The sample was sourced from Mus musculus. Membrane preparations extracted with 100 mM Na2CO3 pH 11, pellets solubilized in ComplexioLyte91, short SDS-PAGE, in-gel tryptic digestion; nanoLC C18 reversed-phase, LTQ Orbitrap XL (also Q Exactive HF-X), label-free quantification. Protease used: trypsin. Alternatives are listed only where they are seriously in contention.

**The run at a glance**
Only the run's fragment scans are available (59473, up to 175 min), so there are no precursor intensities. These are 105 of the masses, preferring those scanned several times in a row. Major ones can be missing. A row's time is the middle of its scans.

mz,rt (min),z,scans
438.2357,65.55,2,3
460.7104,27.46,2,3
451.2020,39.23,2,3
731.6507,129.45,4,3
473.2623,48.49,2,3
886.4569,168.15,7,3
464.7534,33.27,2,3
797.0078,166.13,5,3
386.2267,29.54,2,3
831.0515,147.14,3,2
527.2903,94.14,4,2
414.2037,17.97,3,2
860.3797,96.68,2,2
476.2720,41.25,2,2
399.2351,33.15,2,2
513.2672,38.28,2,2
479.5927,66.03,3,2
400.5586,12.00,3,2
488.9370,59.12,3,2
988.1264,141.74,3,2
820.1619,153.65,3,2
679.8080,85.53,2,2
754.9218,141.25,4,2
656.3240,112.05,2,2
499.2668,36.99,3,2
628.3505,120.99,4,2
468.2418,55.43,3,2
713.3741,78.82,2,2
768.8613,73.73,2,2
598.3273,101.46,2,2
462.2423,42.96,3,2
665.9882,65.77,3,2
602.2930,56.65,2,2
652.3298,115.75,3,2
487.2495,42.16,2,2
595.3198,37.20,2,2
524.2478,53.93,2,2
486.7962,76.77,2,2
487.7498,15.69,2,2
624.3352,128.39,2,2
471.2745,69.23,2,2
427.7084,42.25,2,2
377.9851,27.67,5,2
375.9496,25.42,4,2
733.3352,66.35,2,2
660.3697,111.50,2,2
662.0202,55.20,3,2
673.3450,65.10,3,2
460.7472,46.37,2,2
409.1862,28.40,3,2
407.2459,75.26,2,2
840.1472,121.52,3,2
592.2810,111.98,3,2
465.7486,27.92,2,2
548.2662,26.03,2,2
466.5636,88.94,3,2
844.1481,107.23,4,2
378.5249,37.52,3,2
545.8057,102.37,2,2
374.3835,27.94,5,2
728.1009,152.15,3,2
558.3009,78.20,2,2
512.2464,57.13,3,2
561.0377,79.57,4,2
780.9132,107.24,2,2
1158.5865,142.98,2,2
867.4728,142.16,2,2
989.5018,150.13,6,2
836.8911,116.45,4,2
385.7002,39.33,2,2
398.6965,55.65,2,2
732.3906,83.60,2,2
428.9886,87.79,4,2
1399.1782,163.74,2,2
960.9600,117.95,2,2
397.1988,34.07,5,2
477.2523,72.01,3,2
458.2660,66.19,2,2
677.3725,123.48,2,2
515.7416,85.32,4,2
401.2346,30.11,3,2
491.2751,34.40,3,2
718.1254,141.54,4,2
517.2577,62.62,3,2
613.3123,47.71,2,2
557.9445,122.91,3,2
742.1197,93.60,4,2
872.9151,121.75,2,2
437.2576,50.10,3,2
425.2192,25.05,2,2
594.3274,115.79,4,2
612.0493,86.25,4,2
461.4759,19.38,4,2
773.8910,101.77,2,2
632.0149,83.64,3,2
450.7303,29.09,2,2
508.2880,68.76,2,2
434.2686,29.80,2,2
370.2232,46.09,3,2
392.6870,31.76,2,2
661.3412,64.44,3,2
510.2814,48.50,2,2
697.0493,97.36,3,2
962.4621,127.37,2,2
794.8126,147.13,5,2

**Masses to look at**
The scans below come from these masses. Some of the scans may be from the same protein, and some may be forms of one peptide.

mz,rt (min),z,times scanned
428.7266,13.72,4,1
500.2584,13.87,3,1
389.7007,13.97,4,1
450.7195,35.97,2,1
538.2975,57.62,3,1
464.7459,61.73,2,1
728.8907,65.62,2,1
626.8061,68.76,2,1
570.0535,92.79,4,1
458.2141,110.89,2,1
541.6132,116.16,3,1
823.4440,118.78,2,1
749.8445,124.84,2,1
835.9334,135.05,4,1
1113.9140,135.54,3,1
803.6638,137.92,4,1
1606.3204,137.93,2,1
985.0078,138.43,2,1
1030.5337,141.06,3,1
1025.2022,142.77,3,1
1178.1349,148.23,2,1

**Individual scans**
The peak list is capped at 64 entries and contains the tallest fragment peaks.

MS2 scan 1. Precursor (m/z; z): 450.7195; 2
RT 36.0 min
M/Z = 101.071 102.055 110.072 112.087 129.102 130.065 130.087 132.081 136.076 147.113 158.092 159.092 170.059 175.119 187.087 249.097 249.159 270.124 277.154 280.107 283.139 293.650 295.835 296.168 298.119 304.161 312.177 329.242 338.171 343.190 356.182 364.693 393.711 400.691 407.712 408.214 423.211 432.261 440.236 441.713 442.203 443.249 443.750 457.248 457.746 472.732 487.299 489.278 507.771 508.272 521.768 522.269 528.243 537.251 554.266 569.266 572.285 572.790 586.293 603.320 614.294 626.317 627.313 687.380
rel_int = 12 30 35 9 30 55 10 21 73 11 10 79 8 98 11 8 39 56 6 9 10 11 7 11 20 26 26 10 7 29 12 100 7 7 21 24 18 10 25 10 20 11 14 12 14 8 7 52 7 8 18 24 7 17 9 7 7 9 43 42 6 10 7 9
Assignments: y(1) = 175.119, y(2) = 304.161, y(3) = 432.261, y(4) = 489.278, y(5) = 603.320, b(2) = 298.119, y(1)-NH3 = 158.092, y(5)-NH3 = 586.293, y(5)-NH3 2+ = 293.650, b(2)-H2O = 280.107, a(2) = 270.124, prec-H2O 2+ = 441.713, prec-NH3 2+ = 442.203, Imm-Q = 101.071, Imm-E = 102.055, Imm-R-NH3 = 112.087, Imm-W = 159.092
Best candidate: [Gln->pyro-Glu]-QWNGKER
Confidence in the match: 99%
From: Apoptosis-inducing factor 1, mitochondrial (Aifm1, Q9Z0X1)

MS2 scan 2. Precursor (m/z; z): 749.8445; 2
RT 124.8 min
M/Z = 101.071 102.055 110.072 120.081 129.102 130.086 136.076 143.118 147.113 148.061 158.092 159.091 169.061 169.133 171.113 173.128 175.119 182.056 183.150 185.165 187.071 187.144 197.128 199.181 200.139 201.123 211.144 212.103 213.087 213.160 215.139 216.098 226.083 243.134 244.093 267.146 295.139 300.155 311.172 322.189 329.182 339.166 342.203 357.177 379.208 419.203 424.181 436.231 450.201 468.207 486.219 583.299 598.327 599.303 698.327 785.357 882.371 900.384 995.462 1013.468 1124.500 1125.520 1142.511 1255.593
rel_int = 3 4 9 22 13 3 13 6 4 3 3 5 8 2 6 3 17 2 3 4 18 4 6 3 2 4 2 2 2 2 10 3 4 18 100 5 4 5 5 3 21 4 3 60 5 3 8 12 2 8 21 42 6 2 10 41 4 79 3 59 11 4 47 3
Assignments: y(1) = 175.119, y(2) = 322.189, y(3) = 379.208, y(4) = 436.231, y(5) = 583.299, y(6) = 698.327, y(7) = 785.357, y(8) = 900.384, y(9) = 1013.468, y(10) = 1142.511, y(11) = 1255.593, b(2) = 187.071, b(3) = 244.093, b(4) = 357.177, b(5) = 486.219, b(6) = 599.303, y(1)-NH3 = 158.092, y(4)-NH3 = 419.203, y(8)-H2O = 882.371, y(9)-H2O = 995.462, y(10)-H2O = 1124.500, b(2)-H2O = 169.061, b(3)-H2O = 226.083, b(4)-H2O = 339.166, b(5)-H2O = 468.207, a(1) = 102.055, a(3) = 216.098, a(4) = 329.182, GL-CO internal = 143.118, GL internal = 171.113, LE-CO internal = 215.139, LE internal = 243.134, GLE internal = 300.155, Imm-F = 120.081
Best candidate: [Formyl]-TGGLEIDSDFGGFR
Confidence in the match: 85%
From: Apoptosis-inducing factor 1, mitochondrial (Aifm1, Q9Z0X1)

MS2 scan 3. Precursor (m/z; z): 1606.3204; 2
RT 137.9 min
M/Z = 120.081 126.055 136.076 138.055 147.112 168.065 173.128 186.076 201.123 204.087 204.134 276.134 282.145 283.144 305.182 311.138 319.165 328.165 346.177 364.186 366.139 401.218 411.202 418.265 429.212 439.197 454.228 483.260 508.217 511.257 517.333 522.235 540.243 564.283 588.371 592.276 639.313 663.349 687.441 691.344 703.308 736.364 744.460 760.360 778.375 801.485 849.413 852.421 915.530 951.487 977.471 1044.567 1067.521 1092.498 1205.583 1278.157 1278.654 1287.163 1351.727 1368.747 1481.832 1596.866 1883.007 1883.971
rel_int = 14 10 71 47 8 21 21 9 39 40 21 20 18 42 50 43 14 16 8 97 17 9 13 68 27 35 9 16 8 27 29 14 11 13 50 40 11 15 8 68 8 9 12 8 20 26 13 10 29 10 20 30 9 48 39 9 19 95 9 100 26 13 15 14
Assignments: y(1) = 147.112, y(2) = 204.134, y(3) = 305.182, y(4) = 418.265, y(5) = 517.333, y(6) = 588.371, y(7) = 687.441, y(8) = 744.460, y(9) = 801.485, y(10) = 915.530, y(11) = 1044.567, y(14) = 1368.747, y(15) = 1481.832, y(16) = 1596.866, y(25) 2+ = 1287.163, b(2) = 201.123, b(3) = 364.186, b(4) = 511.257, b(5) = 639.313, b(6) = 736.364, b(9) = 1067.521, y(14)-NH3 = 1351.727, y(25)-H2O 2+ = 1278.157, y(25)-NH3 2+ = 1278.654, b(3)-H2O = 346.177, a(2) = 173.128, a(4) = 483.260, FQ internal = 276.134, PPS internal = 282.145, YF-CO internal = 283.144, YF internal = 311.138, PPSF internal = 429.212, YFQ internal = 439.197, QDLP internal = 454.228, PPSFY internal = 592.276, PPSFYV internal = 691.344, Imm-F = 120.081, Imm-Y = 136.076
Best candidate: SIYFQPPSFYVSAQDLPNIENGGVAVLTGK
Confidence in the match: 99%
From: Apoptosis-inducing factor 1, mitochondrial (Aifm1, Q9Z0X1)

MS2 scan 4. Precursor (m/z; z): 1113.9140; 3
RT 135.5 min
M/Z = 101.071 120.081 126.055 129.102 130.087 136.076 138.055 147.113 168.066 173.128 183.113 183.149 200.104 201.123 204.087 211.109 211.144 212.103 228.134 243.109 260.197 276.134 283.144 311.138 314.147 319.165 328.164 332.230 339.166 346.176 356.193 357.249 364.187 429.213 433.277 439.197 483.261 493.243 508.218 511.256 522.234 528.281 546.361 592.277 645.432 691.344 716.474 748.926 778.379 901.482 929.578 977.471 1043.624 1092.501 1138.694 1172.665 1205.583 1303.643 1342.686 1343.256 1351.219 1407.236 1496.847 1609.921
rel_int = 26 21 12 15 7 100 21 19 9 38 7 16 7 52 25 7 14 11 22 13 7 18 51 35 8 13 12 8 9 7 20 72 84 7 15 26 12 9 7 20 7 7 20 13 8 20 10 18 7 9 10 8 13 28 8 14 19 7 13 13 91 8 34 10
Compared with scan 3, the neutral mass is about 128.09 Da heavier. The peaks in common include scan 3's b(2), b(3), b(4) and y(1). Moved by the same mass: that scan's y(2) to 332.230 (y(3) here), y(3) to 433.277 (y(4) here), y(4) to 546.361 (y(5) here), y(5) to 645.432 (y(6) here), y(6) to 716.474 (y(7) here).
Assignments: y(1) = 147.113, y(3) = 332.230, y(4) = 433.277, y(5) = 546.361, y(6) = 645.432, y(7) = 716.474, y(10) = 929.578, y(11) = 1043.624, y(12) = 1172.665, y(15) = 1496.847, y(15) 2+ = 748.926, y(16) = 1609.921, y(26) 2+ = 1351.219, b(2) = 201.123, b(3) = 364.187, b(4) = 511.256, y(1)-H2O = 129.102, y(1)-NH3 = 130.087, b(2)-H2O = 183.113, b(3)-H2O = 346.176, b(4)-H2O = 493.243, a(2) = 173.128, a(4) = 483.261, LP-CO internal = 183.149, AQ internal = 200.104, LP internal = 211.144, PN internal = 212.103, NI internal = 228.134, FQ internal = 276.134, YF-CO internal = 283.144, YF internal = 311.138, NGGV internal = 328.164, PPSF internal = 429.213, YFQ internal = 439.197, PPSFY internal = 592.277, PPSFYV internal = 691.344, Imm-Q = 101.071, Imm-F = 120.081, Imm-Y = 136.076
Best candidate: SIYFQPPSFYVSAQDLPNIENGGVAVLTGKK
Confidence in the match: 99%
From: Apoptosis-inducing factor 1, mitochondrial (Aifm1, Q9Z0X1)

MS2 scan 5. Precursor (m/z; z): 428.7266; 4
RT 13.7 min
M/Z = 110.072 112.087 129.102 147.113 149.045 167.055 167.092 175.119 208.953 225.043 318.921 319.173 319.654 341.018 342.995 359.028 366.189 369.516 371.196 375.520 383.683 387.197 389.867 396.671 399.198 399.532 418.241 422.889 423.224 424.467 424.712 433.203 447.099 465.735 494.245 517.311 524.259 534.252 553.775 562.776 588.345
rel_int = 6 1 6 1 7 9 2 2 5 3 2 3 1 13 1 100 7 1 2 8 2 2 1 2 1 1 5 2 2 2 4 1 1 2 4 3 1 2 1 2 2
Assignments: y(1) = 175.119, y(3) = 319.173, y(4) = 418.241, y(5) = 517.311, y(6) = 588.345, b(7) 2+ = 465.735, b(8) 2+ = 562.776, b(8) 3+ = 375.520, b(9) 3+ = 399.198, b(8)-H2O 2+ = 553.775, prec-NH3 4+ = 424.467, Imm-H = 110.072, Imm-R-NH3 = 112.087, b(9) 3+ isotope = 399.532
Best candidate: RRVEHHDH[Carbamidomethyl]AVVSGR
Confidence in the match: 10%
Not ruled out: RRVEHH[Carbamidomethyl]DHAVVSGR, 10%; RRVEH[Carbamidomethyl]HDHAVVSGR, 10%
Too few site-determining ions to place the modification firmly.
From: Apoptosis-inducing factor 1, mitochondrial (Aifm1, Q9Z0X1), if the peptide is right

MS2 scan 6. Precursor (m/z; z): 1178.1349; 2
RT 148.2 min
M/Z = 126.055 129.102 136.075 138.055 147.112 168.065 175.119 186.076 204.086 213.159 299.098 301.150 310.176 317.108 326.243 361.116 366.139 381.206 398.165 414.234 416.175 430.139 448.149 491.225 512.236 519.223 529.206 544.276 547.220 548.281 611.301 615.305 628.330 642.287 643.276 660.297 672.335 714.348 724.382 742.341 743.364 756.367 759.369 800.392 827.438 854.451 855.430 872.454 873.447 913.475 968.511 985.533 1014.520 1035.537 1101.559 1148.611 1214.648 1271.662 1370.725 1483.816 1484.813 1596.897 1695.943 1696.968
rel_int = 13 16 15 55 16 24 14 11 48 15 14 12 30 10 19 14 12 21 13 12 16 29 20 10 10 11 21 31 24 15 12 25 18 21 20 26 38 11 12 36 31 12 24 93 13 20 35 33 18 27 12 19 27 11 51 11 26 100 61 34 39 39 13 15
Assignments: y(1) = 147.112, y(2) = 310.176, y(4) = 544.276, y(5) = 615.305, y(6) = 672.335, y(7) = 743.364, y(8) = 800.392, y(9) = 913.475, y(10) = 1014.520, y(11) = 1101.559, y(12) = 1214.648, y(13) = 1271.662, y(14) = 1370.725, y(15) = 1483.816, y(16) = 1596.897, y(17) = 1695.943, b(3) = 361.116, b(4) = 448.149, b(5) = 547.220, b(6) = 660.297, b(7) = 759.369, b(8) = 872.454, b(9) = 985.533, y(1)-H2O = 129.102, b(4)-H2O = 430.139, b(5)-H2O = 529.206, b(6)-H2O = 642.287, b(6)-NH3 = 643.276, b(7)-NH3 = 742.341, b(8)-H2O = 854.451, b(8)-NH3 = 855.430, b(9)-NH3 = 968.511, a(5) = 519.223, VL internal = 213.159, DNS-H2O internal = 299.098, NSV internal = 301.150, DNS internal = 317.108, LVL internal = 326.243, NSVL internal = 414.234, DNSV internal = 416.175, Imm-Y = 136.075, y(15) isotope = 1484.813
Best candidate: MDNSVLVLIVGLSTIGAGAYAYK
Confidence in the match: 99%
From: Apoptosis-inducing factor 1, mitochondrial (Aifm1, Q9Z0X1)

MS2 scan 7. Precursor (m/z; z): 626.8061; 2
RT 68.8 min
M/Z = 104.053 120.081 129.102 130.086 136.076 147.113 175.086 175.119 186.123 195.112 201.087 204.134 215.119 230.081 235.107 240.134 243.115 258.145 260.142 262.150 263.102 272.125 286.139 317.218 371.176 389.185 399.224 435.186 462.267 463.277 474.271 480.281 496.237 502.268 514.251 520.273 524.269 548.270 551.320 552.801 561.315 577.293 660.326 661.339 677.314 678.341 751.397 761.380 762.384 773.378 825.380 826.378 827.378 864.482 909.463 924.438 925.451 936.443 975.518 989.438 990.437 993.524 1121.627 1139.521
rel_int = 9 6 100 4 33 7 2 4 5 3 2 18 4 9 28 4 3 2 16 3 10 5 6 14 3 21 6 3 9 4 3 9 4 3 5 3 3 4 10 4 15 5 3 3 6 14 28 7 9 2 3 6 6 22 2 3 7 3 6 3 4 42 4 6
Assignments: y(1) = 147.113, y(4) = 524.269, y(8) = 909.463, y(10) = 1139.521, y(1)-H2O = 129.102, y(1)-NH3 = 130.086, y(2)-H2O = 258.145, Imm-F = 120.081
Best candidate: LN[Deamidated]DGSQITFEK
Confidence in the match: 70%
From: Apoptosis-inducing factor 1, mitochondrial (Aifm1, Q9Z0X1), if the peptide is right

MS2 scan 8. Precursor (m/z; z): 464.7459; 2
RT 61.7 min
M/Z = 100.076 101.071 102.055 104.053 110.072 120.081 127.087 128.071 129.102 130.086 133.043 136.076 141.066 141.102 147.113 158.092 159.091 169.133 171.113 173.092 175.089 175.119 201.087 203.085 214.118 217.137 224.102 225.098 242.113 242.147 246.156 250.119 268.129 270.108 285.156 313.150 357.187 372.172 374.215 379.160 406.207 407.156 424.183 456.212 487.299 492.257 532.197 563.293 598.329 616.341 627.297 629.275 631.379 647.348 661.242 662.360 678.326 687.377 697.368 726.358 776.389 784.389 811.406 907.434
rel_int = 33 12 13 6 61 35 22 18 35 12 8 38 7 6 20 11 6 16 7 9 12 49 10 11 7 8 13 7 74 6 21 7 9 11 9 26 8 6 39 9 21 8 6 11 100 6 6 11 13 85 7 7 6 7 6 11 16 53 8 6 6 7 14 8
Assignments: y(1) = 175.119, y(2) = 246.156, y(3) = 374.215, y(4) = 487.299, y(5) = 616.341, y(6) = 687.377, b(1) = 128.071, b(2) = 242.113, b(3) = 313.150, y(1)-NH3 = 158.092, y(3)-NH3 = 357.187, y(5)-H2O = 598.329, y(7)-NH3 = 784.389, b(2)-H2O = 224.102, b(4)-H2O = 424.183, a(1) = 100.076, a(2) = 214.118, a(3) = 285.156, AE-CO internal = 173.092, AE internal = 201.087, Imm-Q = 101.071, Imm-E = 102.055
Best candidate: [Formyl]-VNAELQAR
Confidence in the match: 90%
From: Apoptosis-inducing factor 1, mitochondrial (Aifm1, Q9Z0X1)

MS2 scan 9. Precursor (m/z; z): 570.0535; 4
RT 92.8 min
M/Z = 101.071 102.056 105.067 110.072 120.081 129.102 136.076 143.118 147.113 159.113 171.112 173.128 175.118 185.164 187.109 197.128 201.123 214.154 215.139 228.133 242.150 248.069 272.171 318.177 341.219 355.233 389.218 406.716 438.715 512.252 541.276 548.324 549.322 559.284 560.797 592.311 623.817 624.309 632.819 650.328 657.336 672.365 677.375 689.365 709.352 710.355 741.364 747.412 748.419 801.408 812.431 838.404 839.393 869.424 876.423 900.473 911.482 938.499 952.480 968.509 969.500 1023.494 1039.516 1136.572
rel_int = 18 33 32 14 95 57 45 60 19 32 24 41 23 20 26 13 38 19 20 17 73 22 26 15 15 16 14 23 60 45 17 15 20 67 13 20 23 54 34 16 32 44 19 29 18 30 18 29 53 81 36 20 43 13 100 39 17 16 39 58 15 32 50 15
Assignments: y(1) = 147.113, y(6) = 650.328, y(8) = 876.423, y(8) 2+ = 438.715, y(9) = 1023.494, y(9) 2+ = 512.252, y(10) = 1136.572, y(11) 2+ = 632.819, y(12) 2+ = 689.365, b(6) = 559.284, b(7) = 672.365, b(8) = 801.408, b(9) = 900.473, y(1)-H2O = 129.102, y(2)-NH3 = 187.109, y(8)-CH4SO 2+ = 406.716, y(11)-H2O 2+ = 623.817, y(11)-NH3 2+ = 624.309, b(6)-H2O = 541.276, VIQ internal = 341.219, IQL internal = 355.233, QLF internal = 389.218, Imm-Q = 101.071, Imm-E = 102.056, Imm-F = 120.081
Best candidate: KSQASGIEVIQLFPEKGNM[Oxidation]GK
Confidence in the match: 99%
From: Apoptosis-inducing factor 1, mitochondrial (Aifm1, Q9Z0X1)

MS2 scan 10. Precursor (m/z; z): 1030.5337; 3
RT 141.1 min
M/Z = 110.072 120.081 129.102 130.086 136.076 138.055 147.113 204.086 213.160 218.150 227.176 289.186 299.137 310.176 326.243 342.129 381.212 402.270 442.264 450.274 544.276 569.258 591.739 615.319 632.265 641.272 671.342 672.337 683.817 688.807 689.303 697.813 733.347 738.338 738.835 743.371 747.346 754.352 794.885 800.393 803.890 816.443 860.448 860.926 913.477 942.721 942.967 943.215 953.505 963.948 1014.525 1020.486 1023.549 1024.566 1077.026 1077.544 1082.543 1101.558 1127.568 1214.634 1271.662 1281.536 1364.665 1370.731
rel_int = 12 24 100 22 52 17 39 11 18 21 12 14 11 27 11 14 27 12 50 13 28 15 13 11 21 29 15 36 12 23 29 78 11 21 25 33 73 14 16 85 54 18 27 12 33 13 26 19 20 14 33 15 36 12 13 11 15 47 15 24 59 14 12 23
Against scan 6, the neutral mass is about 734.32 Da heavier. Recurring here: that scan's y(7), y(8), y(9), y(10), y(11), y(12), y(13) and y(14). Moved by the same mass: scan 6's b(5) to 1281.536 (b(14) here).
Assignments: y(1) = 147.113, y(2) = 310.176, y(3) = 381.212, y(4) = 544.276, y(5) = 615.319, y(6) = 672.337, y(7) = 743.371, y(8) = 800.393, y(9) = 913.477, y(10) = 1014.525, y(11) = 1101.558, y(12) = 1214.634, y(13) = 1271.662, y(14) = 1370.731, b(13) 2+ = 591.739, b(14) = 1281.536, b(14) 2+ = 641.272, b(15) 2+ = 697.813, b(16) 2+ = 747.346, b(17) 2+ = 803.890, y(1)-H2O = 129.102, y(1)-NH3 = 130.086, b(14)-H2O 2+ = 632.265, b(15)-H2O 2+ = 688.807, b(15)-NH3 2+ = 689.303, b(16)-H2O 2+ = 738.338, b(16)-NH3 2+ = 738.835, b(17)-H2O 2+ = 794.885, VL internal = 213.160, LI internal = 227.176, LVL internal = 326.243, Imm-Y = 136.076
Best candidate: ASSGSSGGKM[Oxidation]DNSVLVLIVGLSTIGAGAYAYK
Confidence in the match: 99%
From: Apoptosis-inducing factor 1, mitochondrial (Aifm1, Q9Z0X1)

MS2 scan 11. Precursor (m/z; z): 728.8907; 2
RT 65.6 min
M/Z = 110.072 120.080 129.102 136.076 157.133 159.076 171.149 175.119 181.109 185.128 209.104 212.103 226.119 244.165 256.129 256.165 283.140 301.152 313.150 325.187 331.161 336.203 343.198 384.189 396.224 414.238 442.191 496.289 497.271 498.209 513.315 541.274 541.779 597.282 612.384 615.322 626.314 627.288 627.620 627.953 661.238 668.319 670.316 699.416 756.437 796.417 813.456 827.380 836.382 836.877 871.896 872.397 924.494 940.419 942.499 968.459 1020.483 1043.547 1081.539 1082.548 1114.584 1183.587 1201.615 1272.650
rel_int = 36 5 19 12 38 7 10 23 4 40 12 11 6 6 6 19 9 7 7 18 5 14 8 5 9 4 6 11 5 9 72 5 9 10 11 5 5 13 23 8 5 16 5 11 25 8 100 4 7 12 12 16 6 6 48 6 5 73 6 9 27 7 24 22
Assignments: y(1) = 175.119, y(4) = 513.315, y(5) = 612.384, y(6) = 699.416, y(7) = 756.437, y(8) = 813.456, y(9) = 942.499, y(10) = 1043.547, y(11) = 1114.584, y(12) = 1201.615, y(13) = 1272.650, b(2) = 185.128, b(3) = 256.165, b(4) = 343.198, b(5) = 414.238, y(4)-NH3 = 496.289, y(9)-H2O = 924.494, b(4)-H2O = 325.187, b(5)-H2O = 396.224, b(6)-H2O = 497.271, b(7)-H2O = 626.314, a(2) = 157.133, AS internal = 159.076, PQ internal = 226.119, GGSV internal = 301.152, ASAT internal = 331.161
Best candidate: AIASATEGGSVPQIR
Confidence in the match: 99%
From: Apoptosis-inducing factor 1, mitochondrial (Aifm1, Q9Z0X1)

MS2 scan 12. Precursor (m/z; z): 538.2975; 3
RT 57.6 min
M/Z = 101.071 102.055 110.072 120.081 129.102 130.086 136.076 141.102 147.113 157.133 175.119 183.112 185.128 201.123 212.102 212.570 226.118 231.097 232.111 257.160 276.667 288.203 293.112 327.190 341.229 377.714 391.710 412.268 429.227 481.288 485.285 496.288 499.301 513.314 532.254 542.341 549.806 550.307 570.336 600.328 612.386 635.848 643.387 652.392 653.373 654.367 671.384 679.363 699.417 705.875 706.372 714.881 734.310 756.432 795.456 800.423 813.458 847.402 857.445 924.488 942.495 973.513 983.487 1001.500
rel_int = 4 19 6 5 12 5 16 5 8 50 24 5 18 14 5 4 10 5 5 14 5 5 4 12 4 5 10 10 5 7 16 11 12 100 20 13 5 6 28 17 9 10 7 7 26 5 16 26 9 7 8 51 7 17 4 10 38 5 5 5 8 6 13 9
Against scan 11, the neutral mass is about 156.10 Da heavier. Shared peaks include scan 11's y(1), y(4), y(5), y(6), y(7), y(8) and y(9). Moved by the same mass: that scan's b(2) to 341.229 (b(3) here), b(3) to 412.268 (b(4) here), b(4) to 499.301 (b(5) here), b(5) to 570.336 (b(6) here).
Assignments: y(1) = 175.119, y(2) = 288.203, y(4) = 513.314, y(4) 2+ = 257.160, y(5) = 612.386, y(6) = 699.417, y(7) = 756.432, y(8) = 813.458, y(9) = 942.495, b(3) = 341.229, b(4) = 412.268, b(5) = 499.301, b(6) = 570.336, b(7) = 671.384, b(8) = 800.423, b(9) = 857.445, b(9) 2+ = 429.227, b(11) = 1001.500, y(4)-NH3 = 496.288, y(8)-H2O = 795.456, y(9)-H2O = 924.488, b(5)-H2O = 481.288, b(6)-H2O 2+ = 276.667, b(7)-H2O = 653.373, b(7)-H2O 2+ = 327.190, b(8)-H2O 2+ = 391.710, b(11)-H2O = 983.487, a(6) = 542.341, a(7) = 643.387, AI-CO internal = 157.133, AI internal = 185.128, PQ internal = 226.118, TE internal = 231.097, Imm-Q = 101.071, Imm-E = 102.055
Best candidate: RAIASATEGGSVPQIR
Confidence in the match: 99%
From: Apoptosis-inducing factor 1, mitochondrial (Aifm1, Q9Z0X1)

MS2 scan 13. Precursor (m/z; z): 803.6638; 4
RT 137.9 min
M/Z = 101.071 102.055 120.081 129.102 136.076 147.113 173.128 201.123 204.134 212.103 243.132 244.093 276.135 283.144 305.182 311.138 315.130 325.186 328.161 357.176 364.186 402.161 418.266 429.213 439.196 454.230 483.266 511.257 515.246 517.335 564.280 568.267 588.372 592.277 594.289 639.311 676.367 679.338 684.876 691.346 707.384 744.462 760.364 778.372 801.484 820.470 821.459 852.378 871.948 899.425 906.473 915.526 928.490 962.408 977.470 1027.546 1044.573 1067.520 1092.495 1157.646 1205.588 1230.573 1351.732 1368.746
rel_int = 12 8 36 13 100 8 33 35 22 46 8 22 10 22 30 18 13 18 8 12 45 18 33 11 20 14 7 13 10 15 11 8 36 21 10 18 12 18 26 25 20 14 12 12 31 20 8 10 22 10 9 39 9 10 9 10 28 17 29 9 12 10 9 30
Same neutral mass as scan 3, at another charge and at about the same time. The peaks in common include that scan's y(4), y(5), y(6), y(8), y(9), y(10), y(11) and y(14).
Assignments: y(1) = 147.113, y(2) = 204.134, y(3) = 305.182, y(4) = 418.266, y(5) = 517.335, y(6) = 588.372, y(8) = 744.462, y(9) = 801.484, y(10) = 915.526, y(11) = 1044.573, y(12) = 1157.646, y(14) = 1368.746, y(14) 2+ = 684.876, b(2) = 201.123, b(3) = 364.186, b(4) = 511.257, b(5) = 639.311, b(9) = 1067.520, b(10) = 1230.573, y(1)-H2O = 129.102, y(11)-NH3 = 1027.546, y(14)-NH3 = 1351.732, y(14)-NH3 2+ = 676.367, a(2) = 173.128, PN internal = 212.103, IE internal = 243.132, QD internal = 244.093, FQ internal = 276.135, YF-CO internal = 283.144, YF internal = 311.138, AQD internal = 315.130, LPN internal = 325.186, NGGV internal = 328.161, QDL internal = 357.176, SAQD internal = 402.161, PPSF internal = 429.213, YFQ internal = 439.196, QDLP internal = 454.230, PPSFY internal = 592.277, PSFYV internal = 594.289, PPSFYV internal = 691.346, Imm-Q = 101.071, Imm-E = 102.055, Imm-F = 120.081, Imm-Y = 136.076
Best candidate: SIYFQPPSFYVSAQDLPNIENGGVAVLTGK
Confidence in the match: 99%
From: Apoptosis-inducing factor 1, mitochondrial (Aifm1, Q9Z0X1)

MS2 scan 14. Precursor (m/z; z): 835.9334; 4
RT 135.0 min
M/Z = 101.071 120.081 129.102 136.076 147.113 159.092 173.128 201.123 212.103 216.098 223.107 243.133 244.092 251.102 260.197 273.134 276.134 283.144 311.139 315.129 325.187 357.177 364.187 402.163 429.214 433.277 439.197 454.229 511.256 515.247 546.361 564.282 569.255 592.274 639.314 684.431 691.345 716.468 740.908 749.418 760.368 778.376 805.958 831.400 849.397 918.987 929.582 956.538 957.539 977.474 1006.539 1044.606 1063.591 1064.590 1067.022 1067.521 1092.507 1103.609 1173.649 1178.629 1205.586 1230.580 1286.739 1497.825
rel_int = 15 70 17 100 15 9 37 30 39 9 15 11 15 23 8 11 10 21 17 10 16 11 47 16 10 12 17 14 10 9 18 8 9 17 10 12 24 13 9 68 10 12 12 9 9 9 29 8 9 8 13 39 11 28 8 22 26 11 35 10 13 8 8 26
Relative to scan 4, this peptide measures about 0.98 Da heavier. The peaks in common include that scan's b(2), b(3), b(4), y(1), y(4), y(5), y(7) and y(10). Moved by the same mass, divided by the ion's charge: that scan's y(11) to 1044.606, y(12) to 1173.649, y(15) to 1497.825, y(15) 2+ to 749.418.
Assignments: y(1) = 147.113, y(4) = 433.277, y(5) = 546.361, y(7) = 716.468, y(10) = 929.582, y(11) = 1044.606, y(12) = 1173.649, y(13) = 1286.739, y(15) = 1497.825, y(15) 2+ = 749.418, y(16) 2+ = 805.958, y(20) 2+ = 1006.539, b(2) = 201.123, b(3) = 364.187, b(4) = 511.256, b(5) = 639.314, b(9) = 1067.521, b(10) = 1230.580, y(1)-H2O = 129.102, y(15)-NH3 2+ = 740.908, y(18)-NH3 2+ = 918.987, a(2) = 173.128, PN internal = 212.103, QD-CO internal = 216.098, IE internal = 243.133, QD internal = 244.092, FQ internal = 276.134, YF-CO internal = 283.144, YF internal = 311.139, AQD internal = 315.129, LPN internal = 325.187, QDL internal = 357.177, SAQD internal = 402.163, PPSF internal = 429.214, YFQ internal = 439.197, QDLP internal = 454.229, PNIEN[Deamidated] internal = 569.255, PPSFY internal = 592.274, PPSFYV internal = 691.345, Imm-Q = 101.071, Imm-F = 120.081, Imm-Y = 136.076
Best candidate: SIYFQPPSFYVSAQDLPNIEN[Deamidated]GGVAVLTGKK
Confidence in the match: 99%
From: Apoptosis-inducing factor 1, mitochondrial (Aifm1, Q9Z0X1)

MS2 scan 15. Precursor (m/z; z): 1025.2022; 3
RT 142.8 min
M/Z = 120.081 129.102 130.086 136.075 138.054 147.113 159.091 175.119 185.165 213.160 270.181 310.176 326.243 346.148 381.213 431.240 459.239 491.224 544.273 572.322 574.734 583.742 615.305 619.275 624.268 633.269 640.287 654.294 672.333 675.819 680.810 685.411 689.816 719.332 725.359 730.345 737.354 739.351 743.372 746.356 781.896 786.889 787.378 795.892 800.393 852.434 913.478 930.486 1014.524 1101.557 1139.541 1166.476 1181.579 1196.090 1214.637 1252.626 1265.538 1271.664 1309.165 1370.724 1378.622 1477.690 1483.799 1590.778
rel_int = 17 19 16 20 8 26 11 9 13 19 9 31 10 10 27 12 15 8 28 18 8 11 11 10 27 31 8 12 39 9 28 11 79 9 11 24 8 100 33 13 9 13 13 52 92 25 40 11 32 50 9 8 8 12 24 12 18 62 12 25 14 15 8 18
Compared with scan 10, the neutral mass is about 15.99 Da lighter. Shared peaks include scan 10's y(7), y(8), y(9), y(10), y(11), y(12), y(13) and y(14). Shifted by that mass, divided by the ion's charge: scan 10's b(13) 2+ to 583.742, b(14) to 1265.538, b(14) 2+ to 633.269, b(15) 2+ to 689.816, b(16) 2+ to 739.351.
Assignments: y(1) = 147.113, y(2) = 310.176, y(3) = 381.213, y(4) = 544.273, y(5) = 615.305, y(6) = 672.333, y(7) = 743.372, y(8) = 800.393, y(9) = 913.478, y(10) = 1014.524, y(11) = 1101.557, y(12) = 1214.637, y(13) = 1271.664, y(14) = 1370.724, y(15) = 1483.799, b(9) = 719.332, b(13) = 1166.476, b(13) 2+ = 583.742, b(14) = 1265.538, b(14) 2+ = 633.269, b(15) = 1378.622, b(15) 2+ = 689.816, b(16) = 1477.690, b(16) 2+ = 739.351, b(17) = 1590.778, b(17) 2+ = 795.892, b(18) 2+ = 852.434, b(20) 2+ = 930.486, y(1)-H2O = 129.102, y(1)-NH3 = 130.086, b(13)-H2O 2+ = 574.734, b(14)-H2O 2+ = 624.268, b(15)-H2O 2+ = 680.810, b(16)-H2O 2+ = 730.345, b(17)-H2O 2+ = 786.889, b(17)-NH3 2+ = 787.378, VL-CO internal = 185.165, VL internal = 213.160, IVG internal = 270.181, LVL internal = 326.243, Imm-Y = 136.075
Best candidate: ASSGSSGGKMDNSVLVLIVGLSTIGAGAYAYK
Confidence in the match: 99%
From: Apoptosis-inducing factor 1, mitochondrial (Aifm1, Q9Z0X1)

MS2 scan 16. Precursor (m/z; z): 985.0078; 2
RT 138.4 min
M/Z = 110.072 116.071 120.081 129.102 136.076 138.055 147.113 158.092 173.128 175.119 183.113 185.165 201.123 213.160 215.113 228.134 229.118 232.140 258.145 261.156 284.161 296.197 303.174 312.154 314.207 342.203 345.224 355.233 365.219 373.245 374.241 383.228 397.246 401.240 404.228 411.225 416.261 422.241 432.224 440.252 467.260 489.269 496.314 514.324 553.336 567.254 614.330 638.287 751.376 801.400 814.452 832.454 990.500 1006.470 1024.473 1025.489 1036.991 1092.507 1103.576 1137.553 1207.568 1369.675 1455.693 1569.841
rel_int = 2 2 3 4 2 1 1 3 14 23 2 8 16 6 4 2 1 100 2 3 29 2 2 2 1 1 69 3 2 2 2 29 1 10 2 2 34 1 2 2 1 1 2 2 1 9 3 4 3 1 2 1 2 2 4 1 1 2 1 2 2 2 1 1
Assignments: y(1) = 175.119, y(2) = 232.140, y(3) = 345.224, y(4) = 416.261, y(5) = 567.254, y(6) = 638.287, y(7) = 751.376, y(10) = 1024.473, y(11) = 1137.553, y(15) = 1455.693, b(2) = 201.123, b(4) = 401.240, b(5) = 514.324, b(9) = 832.454, y(1)-NH3 = 158.092, y(2)-NH3 = 215.113, y(10)-H2O = 1006.470, b(2)-H2O = 183.113, b(3)-H2O = 284.161, b(4)-H2O = 383.228, b(5)-H2O = 496.314, b(6)-H2O = 553.336, b(9)-H2O = 814.452, a(2) = 173.128, a(4) = 373.245, VI-CO internal = 185.165, VI internal = 213.160, IGG internal = 228.134, LGS internal = 258.145, ITV-H2O internal = 296.197, ITV internal = 314.207, Imm-F = 120.081
Best candidate: SITVIGGGFLGSELAC[Trioxidation]ALGR
Confidence in the match: 90%
From: Apoptosis-inducing factor 1, mitochondrial (Aifm1, Q9Z0X1)

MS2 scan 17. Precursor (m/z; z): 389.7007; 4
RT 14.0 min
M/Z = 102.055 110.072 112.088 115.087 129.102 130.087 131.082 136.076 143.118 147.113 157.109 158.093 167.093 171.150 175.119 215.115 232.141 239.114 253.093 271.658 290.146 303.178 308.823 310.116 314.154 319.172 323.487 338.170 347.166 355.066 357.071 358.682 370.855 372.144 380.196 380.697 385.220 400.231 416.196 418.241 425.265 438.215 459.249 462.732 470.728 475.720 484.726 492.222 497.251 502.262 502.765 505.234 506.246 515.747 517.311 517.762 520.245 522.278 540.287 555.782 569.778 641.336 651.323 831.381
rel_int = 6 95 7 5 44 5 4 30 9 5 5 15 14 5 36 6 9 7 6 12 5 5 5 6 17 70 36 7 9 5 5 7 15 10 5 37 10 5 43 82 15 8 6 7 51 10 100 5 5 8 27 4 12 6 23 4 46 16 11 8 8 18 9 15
Assignments: y(1) = 175.119, y(2) = 232.141, y(3) = 319.172, y(4) = 418.241, y(5) = 517.311, y(9) 2+ = 517.762, b(3) = 385.220, b(4) = 522.278, b(5) 2+ = 358.682, b(6) = 831.381, b(6) 2+ = 416.196, b(7) 2+ = 484.726, b(7) 3+ = 323.487, b(8) 2+ = 520.245, b(8) 3+ = 347.166, b(9) 2+ = 569.778, y(1)-H2O = 157.109, y(1)-NH3 = 158.093, y(2)-NH3 = 215.115, y(4)-H2O = 400.231, b(7)-H2O 2+ = 475.720, DH internal = 253.093, H[Carbamidomethyl]D internal = 310.116, Imm-E = 102.055, Imm-H = 110.072, Imm-R-NH3 = 112.088
Best candidate: RVEHH[Carbamidomethyl]DHAVVSGR
Confidence in the match: 70%
From: Apoptosis-inducing factor 1, mitochondrial (Aifm1, Q9Z0X1), if the peptide is right

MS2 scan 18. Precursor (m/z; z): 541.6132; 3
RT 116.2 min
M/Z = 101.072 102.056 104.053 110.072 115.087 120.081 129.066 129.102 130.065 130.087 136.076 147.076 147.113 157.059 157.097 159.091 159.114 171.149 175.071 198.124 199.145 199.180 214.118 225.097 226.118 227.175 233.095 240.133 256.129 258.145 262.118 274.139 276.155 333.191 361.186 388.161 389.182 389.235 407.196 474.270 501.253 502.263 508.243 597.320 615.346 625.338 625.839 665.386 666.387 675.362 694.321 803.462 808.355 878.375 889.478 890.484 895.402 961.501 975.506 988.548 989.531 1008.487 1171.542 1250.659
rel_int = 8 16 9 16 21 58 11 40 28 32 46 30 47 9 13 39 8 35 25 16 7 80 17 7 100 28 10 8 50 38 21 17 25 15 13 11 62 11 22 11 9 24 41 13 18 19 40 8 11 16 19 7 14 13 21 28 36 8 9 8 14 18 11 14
Assignments: y(1) = 147.113, y(2) = 276.155, y(3) = 407.196, y(4) = 508.243, y(5) = 694.321, y(7) = 895.402, y(8) = 1008.487, y(9) = 1171.542, b(2) = 227.175, b(5) = 615.346, y(1)-H2O = 129.102, y(1)-NH3 = 130.087, y(2)-H2O = 258.145, y(3)-H2O = 389.182, y(7)-NH3 = 878.375, a(2) = 199.180, PQ-CO internal = 198.124, PQ internal = 226.118, TM internal = 233.095, SNW internal = 388.161, LPQY internal = 502.263, Imm-Q = 101.072, Imm-E = 102.056, Imm-M = 104.053, Imm-Y = 136.076, Imm-W = 159.091
Best candidate: ILPQYLSNWTMEK
Confidence in the match: 99%
From: Apoptosis-inducing factor 1, mitochondrial (Aifm1, Q9Z0X1)

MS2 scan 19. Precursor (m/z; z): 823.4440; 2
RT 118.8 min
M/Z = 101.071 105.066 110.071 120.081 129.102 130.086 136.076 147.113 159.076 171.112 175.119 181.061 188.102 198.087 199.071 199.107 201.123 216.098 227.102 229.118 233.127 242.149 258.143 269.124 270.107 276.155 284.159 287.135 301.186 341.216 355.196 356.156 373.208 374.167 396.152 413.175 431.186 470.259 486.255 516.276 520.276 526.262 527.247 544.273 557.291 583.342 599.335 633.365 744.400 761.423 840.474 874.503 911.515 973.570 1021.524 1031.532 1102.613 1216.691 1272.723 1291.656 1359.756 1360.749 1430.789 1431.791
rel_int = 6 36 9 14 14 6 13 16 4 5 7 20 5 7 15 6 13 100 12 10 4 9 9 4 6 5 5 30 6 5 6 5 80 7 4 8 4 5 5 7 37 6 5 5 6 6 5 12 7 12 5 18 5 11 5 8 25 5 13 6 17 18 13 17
Assignments: y(1) = 147.113, y(2) = 276.155, y(3) = 373.208, y(4) = 520.276, y(5) = 633.365, y(6) = 761.423, y(7) = 874.503, y(8) = 973.570, y(9) = 1102.613, y(11) = 1272.723, y(12) = 1359.756, y(13) = 1430.789, b(2) = 216.098, b(3) = 287.135, b(4) = 374.167, b(5) = 431.186, b(6) = 544.273, y(1)-H2O = 129.102, y(1)-NH3 = 130.086, y(2)-H2O = 258.143, y(3)-H2O = 355.196, b(2)-H2O = 198.087, b(2)-NH3 = 199.071, b(3)-H2O = 269.124, b(3)-NH3 = 270.107, b(4)-H2O = 356.156, b(5)-H2O = 413.175, b(6)-H2O = 526.262, b(6)-NH3 = 527.247, a(2) = 188.102, a(6) = 516.276, AS internal = 159.076, GI internal = 171.112, PE-CO internal = 199.107, EV-CO internal = 201.123, PE internal = 227.102, EV internal = 229.118, IQ internal = 242.149, VIQ internal = 341.216, EVIQ internal = 470.259, Imm-Q = 101.071, Imm-F = 120.081, y(12) isotope = 1360.749, y(13) isotope = 1431.791
Best candidate: SQASGIEVIQLFPEK
Confidence in the match: 99%
From: Apoptosis-inducing factor 1, mitochondrial (Aifm1, Q9Z0X1)

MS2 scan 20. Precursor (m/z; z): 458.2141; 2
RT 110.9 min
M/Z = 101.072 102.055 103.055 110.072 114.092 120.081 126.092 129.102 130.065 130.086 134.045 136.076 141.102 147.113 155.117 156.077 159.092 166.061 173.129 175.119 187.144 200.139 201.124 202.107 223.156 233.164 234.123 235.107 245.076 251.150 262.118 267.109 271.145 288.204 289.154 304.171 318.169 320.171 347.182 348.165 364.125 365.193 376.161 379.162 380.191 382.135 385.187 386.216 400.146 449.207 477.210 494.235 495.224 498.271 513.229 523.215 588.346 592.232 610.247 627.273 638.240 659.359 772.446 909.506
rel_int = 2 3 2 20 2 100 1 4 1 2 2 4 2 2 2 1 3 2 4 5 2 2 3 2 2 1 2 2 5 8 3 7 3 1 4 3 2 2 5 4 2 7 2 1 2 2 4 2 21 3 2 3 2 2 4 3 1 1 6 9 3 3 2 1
Assignments: y(1) = 134.045, y(3) = 400.146, y(4) = 513.229, y(5) = 627.273, b(2) = 289.154, y(2)-H2O = 245.076, y(3)-H2O = 382.135, y(4)-H2O = 495.224, y(5)-NH3 = 610.247, y(6)-NH3 2+ = 379.162, b(2)-H2O = 271.145, b(3)-H2O = 385.187, b(4)-H2O = 498.271, b(5)-H2O 2+ = 318.169, a(1) = 114.092, prec-H2O 2+ = 449.207, IH-CO internal = 223.156, FN-CO internal = 234.123, IH internal = 251.150, FN internal = 262.118, HE internal = 267.109, NIH internal = 365.193, IHE internal = 380.191, NIHE internal = 494.235, Imm-E = 102.055, Imm-H = 110.072, Imm-F = 120.081
Best candidate: [Formyl]-LFNIHED
Confidence in the match: 85%
From: Apoptosis-inducing factor 1, mitochondrial (Aifm1, Q9Z0X1)

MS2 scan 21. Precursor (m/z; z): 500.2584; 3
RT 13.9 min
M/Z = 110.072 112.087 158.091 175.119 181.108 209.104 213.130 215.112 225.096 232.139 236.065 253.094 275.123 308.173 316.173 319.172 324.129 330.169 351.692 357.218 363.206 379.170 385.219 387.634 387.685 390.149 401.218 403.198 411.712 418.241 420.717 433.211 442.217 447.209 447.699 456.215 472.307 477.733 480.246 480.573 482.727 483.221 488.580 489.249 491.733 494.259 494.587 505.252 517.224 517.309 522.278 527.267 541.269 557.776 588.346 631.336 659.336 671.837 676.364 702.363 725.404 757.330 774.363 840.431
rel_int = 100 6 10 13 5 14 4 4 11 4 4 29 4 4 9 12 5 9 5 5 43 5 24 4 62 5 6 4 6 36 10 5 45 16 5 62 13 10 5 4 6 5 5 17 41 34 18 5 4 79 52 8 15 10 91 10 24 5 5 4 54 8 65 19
Assignments: y(1) = 175.119, y(2) = 232.139, y(3) = 319.172, y(4) = 418.241, y(5) = 517.309, y(6) = 588.346, y(7) = 725.404, y(7) 2+ = 363.206, y(8) = 840.431, y(8) 2+ = 420.717, y(9) 2+ = 489.249, y(10) 2+ = 557.776, y(12) 2+ = 671.837, b(3) = 385.219, b(4) = 522.278, b(5) = 659.336, b(5) 2+ = 330.169, b(6) = 774.363, b(6) 2+ = 387.685, b(7) 2+ = 456.215, b(8) 2+ = 491.733, b(9) 2+ = 541.269, y(1)-NH3 = 158.091, y(2)-NH3 = 215.112, y(4)-NH3 = 401.218, y(8)-H2O 2+ = 411.712, y(9)-H2O 2+ = 480.246, b(4)-NH3 = 505.252, b(6)-NH3 = 757.330, b(6)-NH3 2+ = 379.170, b(7)-H2O 2+ = 447.209, b(7)-NH3 2+ = 447.699, b(8)-H2O 2+ = 482.727, b(8)-NH3 2+ = 483.221, prec-H2O 3+ = 494.259, prec-NH3 3+ = 494.587, HA-CO internal = 181.108, HA internal = 209.104, HD-CO internal = 225.096, HD internal = 253.094, HH internal = 275.123, HAV internal = 308.173, DHA internal = 324.129, HHD internal = 390.149, Imm-H = 110.072, Imm-R-NH3 = 112.087
Best candidate: RVEHHDHAVVSGR
Confidence in the match: 99%
From: Apoptosis-inducing factor 1, mitochondrial (Aifm1, Q9Z0X1)

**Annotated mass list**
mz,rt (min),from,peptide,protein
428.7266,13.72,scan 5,RRVEHHDH[Carbamidomethyl]AVVSGR (only a guess),"Aifm1, if the peptide is right"
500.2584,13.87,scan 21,RVEHHDHAVVSGR,Aifm1
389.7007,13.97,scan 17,RVEHH[Carbamidomethyl]DHAVVSGR (uncertain),"Aifm1, if the peptide is right"
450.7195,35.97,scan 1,[Gln->pyro-Glu]-QWNGKER,Aifm1
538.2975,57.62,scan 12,RAIASATEGGSVPQIR,Aifm1
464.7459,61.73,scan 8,[Formyl]-VNAELQAR,Aifm1
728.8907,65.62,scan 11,AIASATEGGSVPQIR,Aifm1
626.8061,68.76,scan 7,LN[Deamidated]DGSQITFEK (uncertain),"Aifm1, if the peptide is right"
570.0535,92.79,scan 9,KSQASGIEVIQLFPEKGNM[Oxidation]GK,Aifm1
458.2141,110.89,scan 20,[Formyl]-LFNIHED,Aifm1
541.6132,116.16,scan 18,ILPQYLSNWTMEK,Aifm1
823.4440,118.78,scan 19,SQASGIEVIQLFPEK,Aifm1
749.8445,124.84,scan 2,[Formyl]-TGGLEIDSDFGGFR,Aifm1
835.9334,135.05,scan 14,SIYFQPPSFYVSAQDLPNIEN[Deamidated]GGVAVLTGKK,Aifm1
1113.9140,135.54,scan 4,SIYFQPPSFYVSAQDLPNIENGGVAVLTGKK,Aifm1
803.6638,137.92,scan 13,SIYFQPPSFYVSAQDLPNIENGGVAVLTGK,Aifm1
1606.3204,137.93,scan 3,SIYFQPPSFYVSAQDLPNIENGGVAVLTGK,Aifm1
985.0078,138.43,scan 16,SITVIGGGFLGSELAC[Trioxidation]ALGR,Aifm1
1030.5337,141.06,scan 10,ASSGSSGGKM[Oxidation]DNSVLVLIVGLSTIGAGAYAYK,Aifm1
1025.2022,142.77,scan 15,ASSGSSGGKMDNSVLVLIVGLSTIGAGAYAYK,Aifm1
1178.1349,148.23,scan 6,MDNSVLVLIVGLSTIGAGAYAYK,Aifm1

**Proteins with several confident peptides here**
- Scans 1, 2, 3, 4, 6, 8, 9, 10, 11, 12, 13, 14, 15, 16, 18, 19, 20 and 21: 15 peptides of Apoptosis-inducing factor 1, mitochondrial (Aifm1, Q9Z0X1). These scans cover residues 54-85, 111-126, 194-231, 301-354, 408-429, 450-462 and 606-612 of its 612 residues. Scans 5, 7 and 17 may belong here too.